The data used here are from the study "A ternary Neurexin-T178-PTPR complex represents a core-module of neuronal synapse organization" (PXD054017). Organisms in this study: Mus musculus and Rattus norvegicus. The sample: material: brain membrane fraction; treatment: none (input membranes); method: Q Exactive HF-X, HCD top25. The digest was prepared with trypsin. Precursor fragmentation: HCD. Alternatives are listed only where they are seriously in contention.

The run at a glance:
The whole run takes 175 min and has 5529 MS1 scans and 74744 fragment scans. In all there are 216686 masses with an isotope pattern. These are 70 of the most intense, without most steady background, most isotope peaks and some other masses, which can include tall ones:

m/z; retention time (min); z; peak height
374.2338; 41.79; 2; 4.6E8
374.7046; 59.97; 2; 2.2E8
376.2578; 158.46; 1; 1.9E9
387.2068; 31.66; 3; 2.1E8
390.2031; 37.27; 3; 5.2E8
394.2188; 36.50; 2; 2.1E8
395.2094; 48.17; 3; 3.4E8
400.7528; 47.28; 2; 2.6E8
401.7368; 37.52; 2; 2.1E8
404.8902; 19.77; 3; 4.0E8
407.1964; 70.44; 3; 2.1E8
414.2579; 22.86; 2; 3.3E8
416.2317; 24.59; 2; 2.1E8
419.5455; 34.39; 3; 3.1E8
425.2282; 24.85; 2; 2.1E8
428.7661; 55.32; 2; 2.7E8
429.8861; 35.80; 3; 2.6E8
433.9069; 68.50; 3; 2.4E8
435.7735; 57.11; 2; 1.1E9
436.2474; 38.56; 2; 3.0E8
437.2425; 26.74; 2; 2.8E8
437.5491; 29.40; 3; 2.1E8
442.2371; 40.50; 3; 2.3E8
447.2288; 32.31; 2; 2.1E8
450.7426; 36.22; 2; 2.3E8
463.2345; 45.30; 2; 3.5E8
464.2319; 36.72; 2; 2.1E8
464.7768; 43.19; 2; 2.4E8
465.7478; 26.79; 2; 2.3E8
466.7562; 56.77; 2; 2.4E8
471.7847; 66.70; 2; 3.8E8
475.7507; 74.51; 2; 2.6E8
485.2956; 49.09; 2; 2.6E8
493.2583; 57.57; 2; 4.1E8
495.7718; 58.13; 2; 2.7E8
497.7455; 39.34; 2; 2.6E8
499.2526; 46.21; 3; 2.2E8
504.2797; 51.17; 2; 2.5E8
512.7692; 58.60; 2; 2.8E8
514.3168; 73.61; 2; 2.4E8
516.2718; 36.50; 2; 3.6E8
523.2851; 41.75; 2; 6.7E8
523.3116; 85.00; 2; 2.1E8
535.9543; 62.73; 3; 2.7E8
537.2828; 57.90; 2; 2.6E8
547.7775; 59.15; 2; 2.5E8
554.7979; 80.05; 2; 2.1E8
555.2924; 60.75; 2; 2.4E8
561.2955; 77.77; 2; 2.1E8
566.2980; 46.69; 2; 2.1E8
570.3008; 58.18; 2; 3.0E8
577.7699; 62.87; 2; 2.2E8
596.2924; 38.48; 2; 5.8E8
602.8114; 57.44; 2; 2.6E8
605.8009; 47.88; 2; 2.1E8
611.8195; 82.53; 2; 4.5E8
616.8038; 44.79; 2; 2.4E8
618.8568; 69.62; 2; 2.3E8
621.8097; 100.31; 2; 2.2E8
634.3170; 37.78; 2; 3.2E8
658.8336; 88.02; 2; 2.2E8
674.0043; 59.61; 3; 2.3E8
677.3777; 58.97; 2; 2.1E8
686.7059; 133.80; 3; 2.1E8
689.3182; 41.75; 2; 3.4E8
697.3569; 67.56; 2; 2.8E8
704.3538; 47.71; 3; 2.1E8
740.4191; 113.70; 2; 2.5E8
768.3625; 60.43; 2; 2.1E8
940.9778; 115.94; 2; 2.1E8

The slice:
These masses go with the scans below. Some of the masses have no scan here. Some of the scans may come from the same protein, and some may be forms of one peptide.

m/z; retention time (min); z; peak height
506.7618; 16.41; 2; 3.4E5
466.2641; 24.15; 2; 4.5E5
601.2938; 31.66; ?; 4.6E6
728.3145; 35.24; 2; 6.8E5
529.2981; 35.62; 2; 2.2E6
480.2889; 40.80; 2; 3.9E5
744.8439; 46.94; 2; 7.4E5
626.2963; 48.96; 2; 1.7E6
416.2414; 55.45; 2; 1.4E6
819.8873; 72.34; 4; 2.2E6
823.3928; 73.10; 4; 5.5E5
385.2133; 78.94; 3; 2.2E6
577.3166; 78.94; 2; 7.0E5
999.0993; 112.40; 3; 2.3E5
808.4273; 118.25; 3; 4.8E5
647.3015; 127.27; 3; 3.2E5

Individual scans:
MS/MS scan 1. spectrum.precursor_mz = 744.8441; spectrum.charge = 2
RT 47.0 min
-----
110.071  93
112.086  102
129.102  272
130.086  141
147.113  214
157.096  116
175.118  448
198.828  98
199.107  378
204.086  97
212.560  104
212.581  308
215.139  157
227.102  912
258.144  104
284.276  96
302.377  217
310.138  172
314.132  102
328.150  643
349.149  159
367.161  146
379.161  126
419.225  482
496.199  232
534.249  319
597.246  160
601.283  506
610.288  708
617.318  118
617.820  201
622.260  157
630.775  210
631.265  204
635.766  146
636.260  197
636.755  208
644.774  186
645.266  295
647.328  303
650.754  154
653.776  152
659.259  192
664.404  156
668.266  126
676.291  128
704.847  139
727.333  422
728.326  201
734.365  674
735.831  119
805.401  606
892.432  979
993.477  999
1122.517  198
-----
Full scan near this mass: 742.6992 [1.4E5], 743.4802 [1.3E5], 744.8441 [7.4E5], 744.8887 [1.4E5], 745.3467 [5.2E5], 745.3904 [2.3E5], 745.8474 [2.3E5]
Peaks accounted for:
147.113: y1 +K
419.225: y4 +GSQ
534.249: y5 +D
647.328: y6 +L
734.365: y7 +S
805.401: y8 +A
892.432: y9 +S
993.477: y10 +T
1122.517: y11 +E
610.288: y12^2 +P
367.161: b4
496.199: b5 +E
597.246: b6 +T
129.102: y1-H2O
130.086: y1-NH3
258.144: y2-NH3
601.283: y12-H2O^2
349.149: b4-H2O
735.831: prec-H2O^2
199.107: int PE-CO
227.102: int PE
310.138: int PET-H2O
314.132: int SPE
328.150: int PET
First choice: [-17.0265]-QASPETSASLDGSQK
Chance of being right: 99%
From: Golgb1 protein (Golgb1, B2RWW2)

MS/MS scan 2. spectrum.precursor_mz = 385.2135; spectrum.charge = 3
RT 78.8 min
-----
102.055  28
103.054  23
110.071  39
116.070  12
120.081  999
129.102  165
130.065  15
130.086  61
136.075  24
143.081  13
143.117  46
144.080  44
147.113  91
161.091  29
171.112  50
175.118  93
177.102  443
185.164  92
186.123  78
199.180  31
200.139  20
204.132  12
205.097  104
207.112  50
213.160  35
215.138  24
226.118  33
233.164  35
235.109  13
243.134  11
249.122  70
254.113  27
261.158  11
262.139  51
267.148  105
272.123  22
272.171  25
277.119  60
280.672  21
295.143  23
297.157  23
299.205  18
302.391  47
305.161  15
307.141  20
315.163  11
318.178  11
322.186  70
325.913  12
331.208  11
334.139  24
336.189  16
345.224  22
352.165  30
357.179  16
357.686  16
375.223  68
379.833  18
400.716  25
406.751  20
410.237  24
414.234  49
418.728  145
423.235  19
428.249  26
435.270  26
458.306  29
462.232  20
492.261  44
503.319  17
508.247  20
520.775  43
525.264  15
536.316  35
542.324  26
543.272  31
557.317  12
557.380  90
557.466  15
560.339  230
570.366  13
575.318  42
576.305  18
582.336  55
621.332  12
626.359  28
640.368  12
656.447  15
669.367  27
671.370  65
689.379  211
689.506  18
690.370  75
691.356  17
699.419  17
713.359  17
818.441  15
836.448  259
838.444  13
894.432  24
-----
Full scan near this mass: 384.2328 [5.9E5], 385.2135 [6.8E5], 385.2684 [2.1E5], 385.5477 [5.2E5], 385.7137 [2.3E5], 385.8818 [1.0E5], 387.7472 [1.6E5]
Peaks accounted for:
147.113: y1 +K
262.139: y2 +D
375.223: y3 +L
503.319: y4 +K
560.339: y5 +G
280.672: y5^2
689.379: y6 +E
836.448: y7 +F
418.728: y7^2
492.261: y8^2 +F
520.775: y9^2 +G
171.112: b2 +LG
318.178: b3 +F
129.102: y1-H2O
130.086: y1-NH3
542.324: y5-H2O
671.370: y6-H2O
336.189: y6-H2O^2
818.441: y7-H2O
143.117: a2
177.102: int GF-CO
186.123: int GK
205.097: int GF
249.122: int FE-CO
267.148: int FF-CO
277.119: int FE
295.143: int FF
297.157: int EGK-H2O
299.205: int GKL
315.163: int EGK
334.139: int FEG
352.165: int GFF
414.234: int GKLD
428.249: int EGKL
462.232: int FEGK
102.055: imm E
120.081: imm F
First choice: LGFFEGKLDK
Chance of being right: 99%
From: Microtubule-associated protein (Map4, E9PZ43)

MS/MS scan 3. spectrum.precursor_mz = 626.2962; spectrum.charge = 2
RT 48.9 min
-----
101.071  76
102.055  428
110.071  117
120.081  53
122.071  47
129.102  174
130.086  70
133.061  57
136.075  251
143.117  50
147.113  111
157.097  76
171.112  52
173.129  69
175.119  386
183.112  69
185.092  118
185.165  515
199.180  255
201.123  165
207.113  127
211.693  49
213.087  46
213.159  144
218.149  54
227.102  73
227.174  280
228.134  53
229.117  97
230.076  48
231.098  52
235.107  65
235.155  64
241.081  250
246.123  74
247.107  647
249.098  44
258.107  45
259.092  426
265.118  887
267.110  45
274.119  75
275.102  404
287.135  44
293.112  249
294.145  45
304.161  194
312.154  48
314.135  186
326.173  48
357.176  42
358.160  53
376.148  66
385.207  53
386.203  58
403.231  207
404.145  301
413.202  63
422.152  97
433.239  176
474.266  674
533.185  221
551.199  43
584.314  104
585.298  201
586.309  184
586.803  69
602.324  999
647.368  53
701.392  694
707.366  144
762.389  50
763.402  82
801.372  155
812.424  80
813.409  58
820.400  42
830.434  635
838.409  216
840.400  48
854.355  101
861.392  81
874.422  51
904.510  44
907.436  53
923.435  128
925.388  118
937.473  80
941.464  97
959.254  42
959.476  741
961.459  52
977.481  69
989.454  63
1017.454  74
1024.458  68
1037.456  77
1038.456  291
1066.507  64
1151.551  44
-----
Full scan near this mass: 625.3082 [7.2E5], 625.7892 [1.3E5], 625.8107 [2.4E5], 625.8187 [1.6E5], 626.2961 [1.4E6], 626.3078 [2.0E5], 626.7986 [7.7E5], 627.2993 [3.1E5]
Peaks accounted for:
175.119: y1 +R
304.161: y2 +E
403.231: y3 +V
474.266: y4 +A
602.324: y5 +Q
701.392: y6 +V
830.434: y7 +E
959.476: y8 +E
293.112: b2 +EY
422.152: b3 +E
551.199: b4 +E
287.135: y2-NH3
386.203: y3-NH3
584.314: y5-H2O
585.298: y5-NH3
812.424: y7-H2O
813.409: y7-NH3
941.464: y8-H2O
275.102: b2-H2O
404.145: b3-H2O
533.185: b4-H2O
102.055: a1
265.118: a2
143.117: int AV-CO
171.112: int AV
201.123: int EV-CO
228.134: int VQ
229.117: int EV
231.098: int EE-CO
241.081: int EE-H2O
259.092: int EE
357.176: int EVQ
358.160: int EEV
101.071: imm Q
136.075: imm Y
First choice: EYEEVQAVER
Chance of being right: 99%
From: Isoform 8 of SH3 and multiple ankyrin repeat domains protein 3 (Shank3, Q4ACU6-9) (or a close relative)
Likely also present: VLDC[+57.0215]DTISQAK (2+, m/z 625.31): y1 147.113, b2 213.159, y2 218.149, y4 433.239, y6 647.368, y7 762.389, y9 1037.456

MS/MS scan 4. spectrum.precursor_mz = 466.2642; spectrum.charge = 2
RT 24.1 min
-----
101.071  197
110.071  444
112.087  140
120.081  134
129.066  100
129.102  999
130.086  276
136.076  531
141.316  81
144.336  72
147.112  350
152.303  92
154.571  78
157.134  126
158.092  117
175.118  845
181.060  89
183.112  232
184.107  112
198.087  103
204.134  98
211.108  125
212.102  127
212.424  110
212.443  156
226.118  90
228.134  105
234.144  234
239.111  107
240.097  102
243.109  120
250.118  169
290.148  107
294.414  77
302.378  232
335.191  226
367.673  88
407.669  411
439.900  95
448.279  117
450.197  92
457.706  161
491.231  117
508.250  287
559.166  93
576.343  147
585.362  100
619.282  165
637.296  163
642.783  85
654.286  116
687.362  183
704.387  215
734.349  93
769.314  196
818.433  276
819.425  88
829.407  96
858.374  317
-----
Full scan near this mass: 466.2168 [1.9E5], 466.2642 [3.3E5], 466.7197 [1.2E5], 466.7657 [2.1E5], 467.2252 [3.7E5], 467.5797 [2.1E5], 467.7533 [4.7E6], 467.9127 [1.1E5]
Peaks accounted for:
147.112: y1 +K
234.144: y2 +S
335.191: y3 +T
448.279: y4 +L
704.387: y6 +QQ
818.433: y7 +N
228.134: b2 +LN
129.102: y1-H2O
130.086: y1-NH3
687.362: y6-NH3
211.108: b2-NH3
101.071: imm Q
819.425: y7 13C
First choice: LNQQLTSK
Chance of being right: 99%
From: Golgb1 protein (Golgb1, B2RWW2)

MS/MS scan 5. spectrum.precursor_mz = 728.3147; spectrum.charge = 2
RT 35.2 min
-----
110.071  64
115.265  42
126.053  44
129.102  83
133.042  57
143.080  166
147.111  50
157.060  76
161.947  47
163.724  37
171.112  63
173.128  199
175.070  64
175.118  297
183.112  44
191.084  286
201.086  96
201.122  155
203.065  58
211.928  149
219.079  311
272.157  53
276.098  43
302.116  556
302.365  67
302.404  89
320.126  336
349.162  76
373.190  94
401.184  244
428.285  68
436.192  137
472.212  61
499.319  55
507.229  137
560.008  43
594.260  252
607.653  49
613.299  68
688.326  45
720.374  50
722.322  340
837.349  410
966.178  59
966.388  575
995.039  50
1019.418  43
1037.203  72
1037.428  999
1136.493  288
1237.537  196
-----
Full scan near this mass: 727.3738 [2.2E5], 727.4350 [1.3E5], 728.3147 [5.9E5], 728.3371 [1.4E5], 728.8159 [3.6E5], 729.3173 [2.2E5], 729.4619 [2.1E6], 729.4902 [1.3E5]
Peaks accounted for:
175.118: y1 +R
349.162: y2 +C[+71.0371]
436.192: y3 +S
507.229: y4 +A
594.260: y5 +S
722.322: y6 +Q
837.349: y7 +D
966.388: y8 +E
1037.428: y9 +A
1136.493: y10 +V
1237.537: y11 +T
219.079: b2 +SM
320.126: b3 +T
1019.418: y9-H2O
302.116: b3-H2O
401.184: b4-H2O
472.212: b5-H2O
191.084: a2
171.112: int VA
173.128: int TV-CO
183.112: int TV-H2O
201.086: int AE
201.122: int TV
272.157: int TVA
First choice: SMTVAEDQSASC[+71.0371]R
Chance of being right: 90%
From: Microtubule-associated protein (Map4, E9PZ43)

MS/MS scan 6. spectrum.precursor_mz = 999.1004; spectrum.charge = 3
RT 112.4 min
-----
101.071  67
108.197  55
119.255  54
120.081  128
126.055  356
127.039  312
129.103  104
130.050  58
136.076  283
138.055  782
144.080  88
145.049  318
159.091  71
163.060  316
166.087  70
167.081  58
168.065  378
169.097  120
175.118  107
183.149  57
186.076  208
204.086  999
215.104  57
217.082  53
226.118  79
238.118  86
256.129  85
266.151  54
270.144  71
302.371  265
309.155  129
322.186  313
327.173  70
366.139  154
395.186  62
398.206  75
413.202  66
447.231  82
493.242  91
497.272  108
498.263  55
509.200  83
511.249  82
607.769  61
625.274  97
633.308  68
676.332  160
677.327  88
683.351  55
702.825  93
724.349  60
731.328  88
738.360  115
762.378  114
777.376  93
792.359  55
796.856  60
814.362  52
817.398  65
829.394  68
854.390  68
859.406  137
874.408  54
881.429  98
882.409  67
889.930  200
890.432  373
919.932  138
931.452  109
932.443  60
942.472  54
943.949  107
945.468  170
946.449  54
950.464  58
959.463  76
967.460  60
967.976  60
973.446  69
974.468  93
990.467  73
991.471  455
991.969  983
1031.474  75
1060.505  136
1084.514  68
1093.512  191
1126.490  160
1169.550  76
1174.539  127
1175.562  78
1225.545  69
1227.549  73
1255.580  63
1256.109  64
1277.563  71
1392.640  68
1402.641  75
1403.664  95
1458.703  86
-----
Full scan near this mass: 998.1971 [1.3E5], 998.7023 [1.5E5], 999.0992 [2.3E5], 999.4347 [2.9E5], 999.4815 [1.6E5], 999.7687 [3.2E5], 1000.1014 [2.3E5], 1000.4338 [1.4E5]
Peaks accounted for: no assignments
First choice: unassigned

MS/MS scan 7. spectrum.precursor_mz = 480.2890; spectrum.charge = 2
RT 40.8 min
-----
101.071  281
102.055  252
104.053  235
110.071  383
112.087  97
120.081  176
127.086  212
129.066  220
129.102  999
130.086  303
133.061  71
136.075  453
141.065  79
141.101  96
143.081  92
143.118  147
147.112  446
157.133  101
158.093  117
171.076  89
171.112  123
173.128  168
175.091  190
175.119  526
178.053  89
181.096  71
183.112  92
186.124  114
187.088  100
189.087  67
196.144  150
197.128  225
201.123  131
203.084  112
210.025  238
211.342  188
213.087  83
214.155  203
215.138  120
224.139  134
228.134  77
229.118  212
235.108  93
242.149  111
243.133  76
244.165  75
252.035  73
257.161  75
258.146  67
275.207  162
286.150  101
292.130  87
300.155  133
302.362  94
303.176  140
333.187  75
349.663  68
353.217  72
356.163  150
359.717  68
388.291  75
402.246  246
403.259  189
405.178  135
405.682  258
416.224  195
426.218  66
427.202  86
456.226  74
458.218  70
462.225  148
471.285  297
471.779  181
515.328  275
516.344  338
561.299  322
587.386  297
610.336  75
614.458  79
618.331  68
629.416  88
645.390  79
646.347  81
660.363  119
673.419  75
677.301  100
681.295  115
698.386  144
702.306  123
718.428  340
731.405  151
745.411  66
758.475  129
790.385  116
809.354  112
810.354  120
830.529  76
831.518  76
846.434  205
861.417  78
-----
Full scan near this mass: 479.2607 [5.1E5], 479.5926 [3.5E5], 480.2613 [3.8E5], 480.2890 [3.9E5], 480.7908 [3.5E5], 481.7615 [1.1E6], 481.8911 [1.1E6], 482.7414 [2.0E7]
Peaks accounted for:
147.112: y1 +K
275.207: y2 +K
516.344: y5 +LAG
587.386: y6 +A
718.428: y7 +M
359.717: y7^2
831.518: y8 +L
242.149: b2 +QL
129.102: y1-H2O
130.086: y1-NH3
224.139: b2-H2O
356.163: b3-NH3
426.218: b4-H2O
427.202: b4-NH3
610.336: b6-H2O
101.071: a1
214.155: a2
471.285: prec-H2O^2
471.779: prec-NH3^2
257.161: int AGK
104.053: imm M
First choice: QLMALAGKK
Chance of being right: 99%
From: Microtubule-associated protein (Map4, E9PZ43)

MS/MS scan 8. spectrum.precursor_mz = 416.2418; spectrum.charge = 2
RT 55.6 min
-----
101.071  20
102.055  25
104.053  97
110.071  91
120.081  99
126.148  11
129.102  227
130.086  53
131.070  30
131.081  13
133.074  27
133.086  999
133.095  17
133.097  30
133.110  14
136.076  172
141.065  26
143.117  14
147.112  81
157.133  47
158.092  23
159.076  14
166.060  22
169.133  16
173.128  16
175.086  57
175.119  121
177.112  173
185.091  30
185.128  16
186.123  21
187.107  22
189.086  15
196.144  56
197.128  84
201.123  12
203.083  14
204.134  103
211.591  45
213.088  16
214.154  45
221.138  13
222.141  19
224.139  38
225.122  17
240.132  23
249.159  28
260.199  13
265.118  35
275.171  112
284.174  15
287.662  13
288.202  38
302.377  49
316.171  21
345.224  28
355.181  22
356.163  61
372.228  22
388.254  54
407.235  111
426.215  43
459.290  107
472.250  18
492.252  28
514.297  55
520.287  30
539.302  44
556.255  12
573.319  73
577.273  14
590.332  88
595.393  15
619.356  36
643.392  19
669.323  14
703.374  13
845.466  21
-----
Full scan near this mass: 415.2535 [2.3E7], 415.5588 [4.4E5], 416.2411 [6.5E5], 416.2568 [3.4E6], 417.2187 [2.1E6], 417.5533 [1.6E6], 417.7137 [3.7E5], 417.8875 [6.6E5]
Compared with scan 7, the neutral mass is about 128.09 Da lighter. The peaks in common include that scan's y1. Shifted by that mass: that scan's y5 to 388.254 (y4 here), y6 to 459.290 (y5 here), y7 to 590.332 (y6 here).
Peaks accounted for:
147.112: y1 +K
204.134: y2 +G
275.171: y3 +A
388.254: y4 +L
459.290: y5 +A
590.332: y6 +M
129.102: y1-H2O
130.086: y1-NH3
186.123: y2-H2O
187.107: y2-NH3
224.139: b2-H2O
225.122: b2-NH3
355.181: b3-H2O
356.163: b3-NH3
426.215: b4-H2O
539.302: b5-H2O
101.071: a1
214.154: a2
407.235: prec-H2O^2
316.171: int LMA
104.053: imm M
First choice: QLMALAGK
Chance of being right: 99%
From: Microtubule-associated protein (Map4, E9PZ43)

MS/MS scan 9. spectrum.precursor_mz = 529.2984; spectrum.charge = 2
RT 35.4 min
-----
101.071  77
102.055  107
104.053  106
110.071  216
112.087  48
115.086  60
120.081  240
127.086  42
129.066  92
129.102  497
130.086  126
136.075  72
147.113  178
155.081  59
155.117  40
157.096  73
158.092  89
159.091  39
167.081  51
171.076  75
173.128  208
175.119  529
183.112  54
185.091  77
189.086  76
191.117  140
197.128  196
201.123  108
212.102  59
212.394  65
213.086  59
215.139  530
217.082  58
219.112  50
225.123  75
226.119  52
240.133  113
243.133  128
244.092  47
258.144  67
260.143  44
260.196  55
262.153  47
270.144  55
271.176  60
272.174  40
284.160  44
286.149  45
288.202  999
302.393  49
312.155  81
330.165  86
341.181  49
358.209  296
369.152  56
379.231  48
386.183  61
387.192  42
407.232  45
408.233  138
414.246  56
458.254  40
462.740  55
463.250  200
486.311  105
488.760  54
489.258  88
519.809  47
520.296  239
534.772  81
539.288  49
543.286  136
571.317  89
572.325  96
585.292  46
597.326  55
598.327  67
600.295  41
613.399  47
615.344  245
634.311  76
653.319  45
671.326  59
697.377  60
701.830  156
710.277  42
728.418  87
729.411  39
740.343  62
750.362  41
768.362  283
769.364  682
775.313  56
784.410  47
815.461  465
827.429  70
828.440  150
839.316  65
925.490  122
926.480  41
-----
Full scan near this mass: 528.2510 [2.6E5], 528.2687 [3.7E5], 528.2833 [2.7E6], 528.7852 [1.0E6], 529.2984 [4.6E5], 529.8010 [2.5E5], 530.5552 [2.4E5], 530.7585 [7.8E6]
Peaks accounted for:
147.113: y1 +K
358.209: y3 +PN
615.344: y5 +EK
815.461: y7 +SI
408.233: y7^2
243.133: b2 +EL
330.165: b3 +S
129.102: y1-H2O
130.086: y1-NH3
341.181: y3-NH3
225.123: b2-H2O
312.155: b3-H2O
102.055: a1
215.139: a2
520.296: prec-H2O^2
458.254: int SIEK
First choice: ELSIEKPNK
Chance of being right: 99%
From: Microtubule-associated protein (Map4, E9PZ43)

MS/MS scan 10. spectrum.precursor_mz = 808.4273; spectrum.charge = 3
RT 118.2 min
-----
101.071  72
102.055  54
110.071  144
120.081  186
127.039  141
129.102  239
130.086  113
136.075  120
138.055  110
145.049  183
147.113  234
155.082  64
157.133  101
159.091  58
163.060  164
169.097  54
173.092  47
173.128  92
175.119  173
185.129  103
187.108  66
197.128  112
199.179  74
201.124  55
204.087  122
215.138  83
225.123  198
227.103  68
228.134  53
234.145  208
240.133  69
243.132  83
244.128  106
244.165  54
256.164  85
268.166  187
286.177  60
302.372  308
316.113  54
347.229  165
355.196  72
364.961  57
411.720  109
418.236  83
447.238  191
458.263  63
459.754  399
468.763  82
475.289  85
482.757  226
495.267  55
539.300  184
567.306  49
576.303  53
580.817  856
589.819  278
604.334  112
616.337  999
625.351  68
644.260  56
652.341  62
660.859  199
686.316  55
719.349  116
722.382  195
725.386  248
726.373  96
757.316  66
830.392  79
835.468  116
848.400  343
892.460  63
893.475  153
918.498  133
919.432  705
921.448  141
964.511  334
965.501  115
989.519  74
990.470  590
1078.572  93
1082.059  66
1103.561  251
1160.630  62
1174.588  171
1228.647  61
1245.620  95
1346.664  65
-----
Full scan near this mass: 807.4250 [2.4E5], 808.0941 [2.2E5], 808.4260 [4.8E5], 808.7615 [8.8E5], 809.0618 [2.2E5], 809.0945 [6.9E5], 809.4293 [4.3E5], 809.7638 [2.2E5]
Peaks accounted for:
147.113: y1 +K
234.145: y2 +S
347.229: y3 +L
475.289: y4 +Q
604.334: y5 +E
719.349: y6 +D
848.400: y7 +E
919.432: y8 +A
990.470: y9 +A
1103.561: y10 +L
1174.588: y11 +A
1245.620: y12 +A
1346.664: y13 +T
243.132: b2 +[+42.0106]-SL
725.386: b6
411.720: b7^2 +P
893.475: b8 +A
447.238: b8^2
964.511: b9 +A
482.757: b9^2
539.300: b10^2 +L
589.819: b11^2 +T
625.351: b12^2 +A
660.859: b13^2 +A
129.102: y1-H2O
130.086: y1-NH3
458.263: y4-NH3
830.392: y7-H2O
1082.059: y21-H2O^2
225.123: b2-H2O
1160.630: b11-H2O
580.817: b11-H2O^2
616.337: b12-H2O^2
652.341: b13-NH3^2
102.055: a1
215.138: a2
155.082: int TA-H2O
157.133: int AL-CO
169.097: int PA
173.092: int TA
173.128: int LS-CO
185.129: int AL
201.124: int LS
227.103: int PE
240.133: int PAA
244.128: int TAA
256.164: int AAL
268.166: int ALT-H2O
286.177: int ALT
316.113: int AED
355.196: int PEK
101.071: imm Q
965.501: b9 13C
First choice: [+42.0106]-SLPEKQPAALTAALAAEDEQLSK
Chance of being right: 99%
From: Microtubule-associated protein (Map4, E9PZ43)

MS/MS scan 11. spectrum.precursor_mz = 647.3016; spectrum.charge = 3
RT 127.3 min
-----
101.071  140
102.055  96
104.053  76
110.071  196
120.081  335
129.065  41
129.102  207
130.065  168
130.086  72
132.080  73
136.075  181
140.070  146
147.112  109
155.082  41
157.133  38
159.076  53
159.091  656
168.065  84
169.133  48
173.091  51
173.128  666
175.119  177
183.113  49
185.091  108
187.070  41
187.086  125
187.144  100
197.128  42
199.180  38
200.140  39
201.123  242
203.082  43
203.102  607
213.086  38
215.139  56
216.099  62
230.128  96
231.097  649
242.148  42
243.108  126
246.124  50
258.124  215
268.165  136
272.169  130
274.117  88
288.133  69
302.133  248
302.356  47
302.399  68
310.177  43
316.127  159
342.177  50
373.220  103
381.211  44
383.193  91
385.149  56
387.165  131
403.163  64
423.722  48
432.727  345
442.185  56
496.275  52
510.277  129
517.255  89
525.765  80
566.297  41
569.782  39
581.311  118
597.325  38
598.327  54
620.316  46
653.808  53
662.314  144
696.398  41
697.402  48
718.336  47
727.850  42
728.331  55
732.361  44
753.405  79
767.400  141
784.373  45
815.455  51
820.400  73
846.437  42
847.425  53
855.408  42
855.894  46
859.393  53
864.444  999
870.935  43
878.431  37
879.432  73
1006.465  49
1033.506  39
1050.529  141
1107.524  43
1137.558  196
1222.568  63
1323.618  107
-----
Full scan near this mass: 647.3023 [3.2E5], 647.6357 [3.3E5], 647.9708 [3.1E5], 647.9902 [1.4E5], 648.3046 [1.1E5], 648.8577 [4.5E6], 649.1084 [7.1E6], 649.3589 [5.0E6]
Peaks accounted for:
175.119: y1 +R
272.169: y2 +P
373.220: y3 +T
510.277: y4 +H
581.311: y5 +A
767.400: y6 +W
864.444: y7 +P
432.727: y7^2
1050.529: y8 +W
525.765: y8^2
1137.558: y9 +S
1323.618: y10 +W
662.314: y10^2
855.408: y13^2 +AWE
231.097: b2 +TE
302.133: b3 +A
846.437: y7-H2O
847.425: y7-NH3
423.722: y7-H2O^2
1033.506: y8-NH3
517.255: y8-NH3^2
653.808: y10-NH3^2
718.336: y11-NH3^2
213.086: b2-H2O
203.102: a2
230.128: int AW-CO
246.124: int WS-CO
258.124: int AW
274.117: int WS
288.133: int WE-CO
316.127: int WE
385.149: int EWS-H2O
387.165: int EAW
403.163: int EWS
102.055: imm E
110.071: imm H
159.091: imm W
First choice: TEAWEWSWPWAHTPR
Chance of being right: 99%
From: ATP-binding cassette sub-family A member 2 (Abca2, A2AJ26)

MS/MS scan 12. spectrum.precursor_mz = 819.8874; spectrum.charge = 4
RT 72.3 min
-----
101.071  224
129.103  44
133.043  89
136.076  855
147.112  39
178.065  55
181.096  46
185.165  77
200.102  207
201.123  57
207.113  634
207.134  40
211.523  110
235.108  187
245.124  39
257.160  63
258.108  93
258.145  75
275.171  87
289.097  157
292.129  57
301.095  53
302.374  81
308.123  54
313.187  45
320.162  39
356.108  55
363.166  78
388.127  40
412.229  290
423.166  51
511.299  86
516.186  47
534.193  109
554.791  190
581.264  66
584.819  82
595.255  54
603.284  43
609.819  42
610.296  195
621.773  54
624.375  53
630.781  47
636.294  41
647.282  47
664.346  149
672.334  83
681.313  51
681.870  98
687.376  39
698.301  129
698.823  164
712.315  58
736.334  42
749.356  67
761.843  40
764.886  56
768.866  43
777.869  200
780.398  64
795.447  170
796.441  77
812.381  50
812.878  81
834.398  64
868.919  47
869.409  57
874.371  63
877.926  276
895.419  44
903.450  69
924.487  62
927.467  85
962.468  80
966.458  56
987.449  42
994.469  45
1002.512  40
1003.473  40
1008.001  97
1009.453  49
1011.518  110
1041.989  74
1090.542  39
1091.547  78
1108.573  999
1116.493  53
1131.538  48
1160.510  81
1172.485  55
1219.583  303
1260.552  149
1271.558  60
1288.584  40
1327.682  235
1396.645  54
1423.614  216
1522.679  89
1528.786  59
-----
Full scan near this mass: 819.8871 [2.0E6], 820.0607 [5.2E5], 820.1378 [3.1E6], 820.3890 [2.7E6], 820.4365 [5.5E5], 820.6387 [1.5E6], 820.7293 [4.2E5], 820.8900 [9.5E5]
Peaks accounted for:
147.112: y1 +K
275.171: y2 +Q
412.229: y3 +H
511.299: y4 +V
624.375: y5 +L
795.447: y7 +GN
924.487: y8 +E
1011.518: y9 +S
1108.573: y10 +P
554.791: y10^2
1396.645: y12 +C[+57.0215]Q
749.356: y13^2 +T
777.869: y14^2 +G
877.926: y16^2 +IS
927.467: y17^2 +V
895.419: y25^3
235.108: b2 +AY
363.166: b3 +Q
874.371: b8
987.449: b9 +L
1116.493: b10 +E
1260.552: b12 +SG
630.781: b12^2
1423.614: b13 +Y
712.315: b13^2
1522.679: b14 +V
761.843: b14^2
129.103: y1-H2O
257.160: y2-H2O
258.145: y2-NH3
1091.547: y10-NH3
609.819: y11-H2O^2
768.866: y14-H2O^2
812.381: y15-H2O^2
812.878: y15-NH3^2
868.919: y16-H2O^2
869.409: y16-NH3^2
621.773: b12-H2O^2
207.113: a2
201.123: int IS
258.108: int QE
289.097: int C[+57.0215]Q
292.129: int YQ
308.123: int SGY
320.162: int GYV
101.071: imm Q
133.043: imm C(cam)
136.076: imm Y
796.441: y7 13C
First choice: AYQETSGHLESGYVISGTC[+57.0215]QPSEGNLVHQK
Chance of being right: 99%
From: Microtubule-associated protein (Map4, E9PZ43)

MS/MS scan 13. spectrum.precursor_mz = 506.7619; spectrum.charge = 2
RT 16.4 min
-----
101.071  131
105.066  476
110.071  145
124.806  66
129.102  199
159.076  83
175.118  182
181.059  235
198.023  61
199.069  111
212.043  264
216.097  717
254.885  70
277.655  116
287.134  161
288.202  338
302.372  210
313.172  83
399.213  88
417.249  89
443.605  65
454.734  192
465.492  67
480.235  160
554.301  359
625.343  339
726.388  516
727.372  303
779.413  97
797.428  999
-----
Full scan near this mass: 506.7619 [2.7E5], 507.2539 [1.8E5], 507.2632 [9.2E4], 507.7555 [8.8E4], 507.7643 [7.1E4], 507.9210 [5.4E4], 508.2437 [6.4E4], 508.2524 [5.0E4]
Peaks accounted for:
175.118: y1 +R
288.202: y2 +L
417.249: y3 +E
554.301: y4 +H
277.655: y4^2
625.343: y5 +A
313.172: y5^2
726.388: y6 +T
797.428: y7 +A
399.213: y7^2
216.097: b2 +SQ
287.134: b3 +A
779.413: y7-H2O
454.734: y8-NH3^2
199.069: b2-NH3
101.071: imm Q
110.071: imm H
First choice: SQATAHELR
Chance of being right: 99%
From: Phospholipase D1 (Pld1, Q9Z280)

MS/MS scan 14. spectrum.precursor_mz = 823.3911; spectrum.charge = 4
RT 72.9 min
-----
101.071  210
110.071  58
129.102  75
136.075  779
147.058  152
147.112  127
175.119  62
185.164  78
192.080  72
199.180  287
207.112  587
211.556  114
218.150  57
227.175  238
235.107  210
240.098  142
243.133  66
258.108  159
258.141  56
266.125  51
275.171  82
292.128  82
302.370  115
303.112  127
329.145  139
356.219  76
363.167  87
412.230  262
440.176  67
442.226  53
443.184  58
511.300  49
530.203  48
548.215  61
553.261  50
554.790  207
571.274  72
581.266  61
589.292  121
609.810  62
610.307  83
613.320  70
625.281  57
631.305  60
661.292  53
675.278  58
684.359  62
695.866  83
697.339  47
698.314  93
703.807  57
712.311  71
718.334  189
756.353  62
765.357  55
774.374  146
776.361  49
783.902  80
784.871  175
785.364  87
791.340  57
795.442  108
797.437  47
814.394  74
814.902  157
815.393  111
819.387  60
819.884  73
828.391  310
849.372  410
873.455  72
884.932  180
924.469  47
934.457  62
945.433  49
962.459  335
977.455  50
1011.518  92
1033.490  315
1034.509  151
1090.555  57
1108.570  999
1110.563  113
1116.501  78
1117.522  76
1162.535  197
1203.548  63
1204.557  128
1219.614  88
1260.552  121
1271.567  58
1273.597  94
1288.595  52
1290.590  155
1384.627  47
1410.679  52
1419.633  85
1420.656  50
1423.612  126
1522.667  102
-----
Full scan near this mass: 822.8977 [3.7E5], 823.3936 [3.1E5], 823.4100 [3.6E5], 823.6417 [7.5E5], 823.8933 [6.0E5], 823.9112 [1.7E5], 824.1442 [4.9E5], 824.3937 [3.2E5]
Relative to scan 12, this peptide measures about 14.01 Da heavier. The peaks in common include that scan's y2, y3, y4, y7, y8, y9, y10 and y10^2. Moved by the same mass, divided by the ion's charge: that scan's y12 to 1410.679, y13^2 to 756.353, y14^2 to 784.871, y16^2 to 884.932, y17^2 to 934.457.
Peaks accounted for:
147.112: y1 +K
275.171: y2 +Q
412.230: y3 +H
511.300: y4 +V
795.442: y7 +GNL
924.469: y8 +E
1011.518: y9 +S
1108.570: y10 +P
554.790: y10^2
1410.679: y12 +C[+71.0371]Q
756.353: y13^2 +T
784.871: y14^2 +G
828.391: y15^2 +S
884.932: y16^2 +I
934.457: y17^2 +V
235.107: b2 +AY
363.167: b3 +Q
1116.501: b10
1203.548: b11 +S
1260.552: b12 +G
1423.612: b13 +Y
712.311: b13^2
1522.667: b14 +V
129.102: y1-H2O
258.141: y2-NH3
1090.555: y10-H2O
1219.614: y11-NH3
609.810: y11-H2O^2
610.307: y11-NH3^2
697.339: y12-NH3^2
776.361: y14-NH3^2
819.387: y15-H2O^2
819.884: y15-NH3^2
703.807: b13-NH3^2
207.112: a2
240.098: int QE-H2O
243.133: int LE
258.108: int QE
266.125: int HQ
292.128: int YQ
303.112: int C[+71.0371]Q
101.071: imm Q
110.071: imm H
136.075: imm Y
785.364: y14^2 13C
1117.522: b10 13C
First choice: AYQETSGHLESGYVISGTC[+71.0371]QPSEGNLVHQK
Chance of being right: 75%
Lower-ranked matches: other, 25%
From: Microtubule-associated protein (Map4, E9PZ43), if the peptide is right

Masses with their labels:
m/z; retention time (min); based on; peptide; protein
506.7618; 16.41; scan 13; SQATAHELR; Pld1
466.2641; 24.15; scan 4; LNQQLTSK; Golgb1
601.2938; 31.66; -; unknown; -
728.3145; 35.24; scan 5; SMTVAEDQSASC[+71.0371]R; Map4
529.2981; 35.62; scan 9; ELSIEKPNK; Map4
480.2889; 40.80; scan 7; QLMALAGKK; Map4
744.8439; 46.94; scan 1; [-17.0265]-QASPETSASLDGSQK; Golgb1
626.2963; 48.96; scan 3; EYEEVQAVER; Shank3 (or a close relative)
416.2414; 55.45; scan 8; QLMALAGK; Map4
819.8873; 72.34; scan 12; AYQETSGHLESGYVISGTC[+57.0215]QPSEGNLVHQK; Map4
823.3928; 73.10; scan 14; AYQETSGHLESGYVISGTC[+71.0371]QPSEGNLVHQK (uncertain); Map4, if the peptide is right
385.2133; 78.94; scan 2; LGFFEGKLDK; Map4
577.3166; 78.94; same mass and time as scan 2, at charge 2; LGFFEGKLDK; Map4
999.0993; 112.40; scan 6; unknown; -
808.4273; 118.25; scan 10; [+42.0106]-SLPEKQPAALTAALAAEDEQLSK; Map4
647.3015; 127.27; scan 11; TEAWEWSWPWAHTPR; Abca2

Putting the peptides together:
- Scans 1 and 4: 2 peptides of Golgb1 protein (Golgb1, B2RWW2). These scans cover residues 2785-2792 and 2987-3001 of its 3238 residues.
- Scans 2, 5, 7, 8, 9, 10 and 12: 7 peptides of Microtubule-associated protein (Map4, E9PZ43). These scans cover residues 2-24, 81-129, 352-364 and 455-463 of its 933 residues. Scan 14 may belong here too.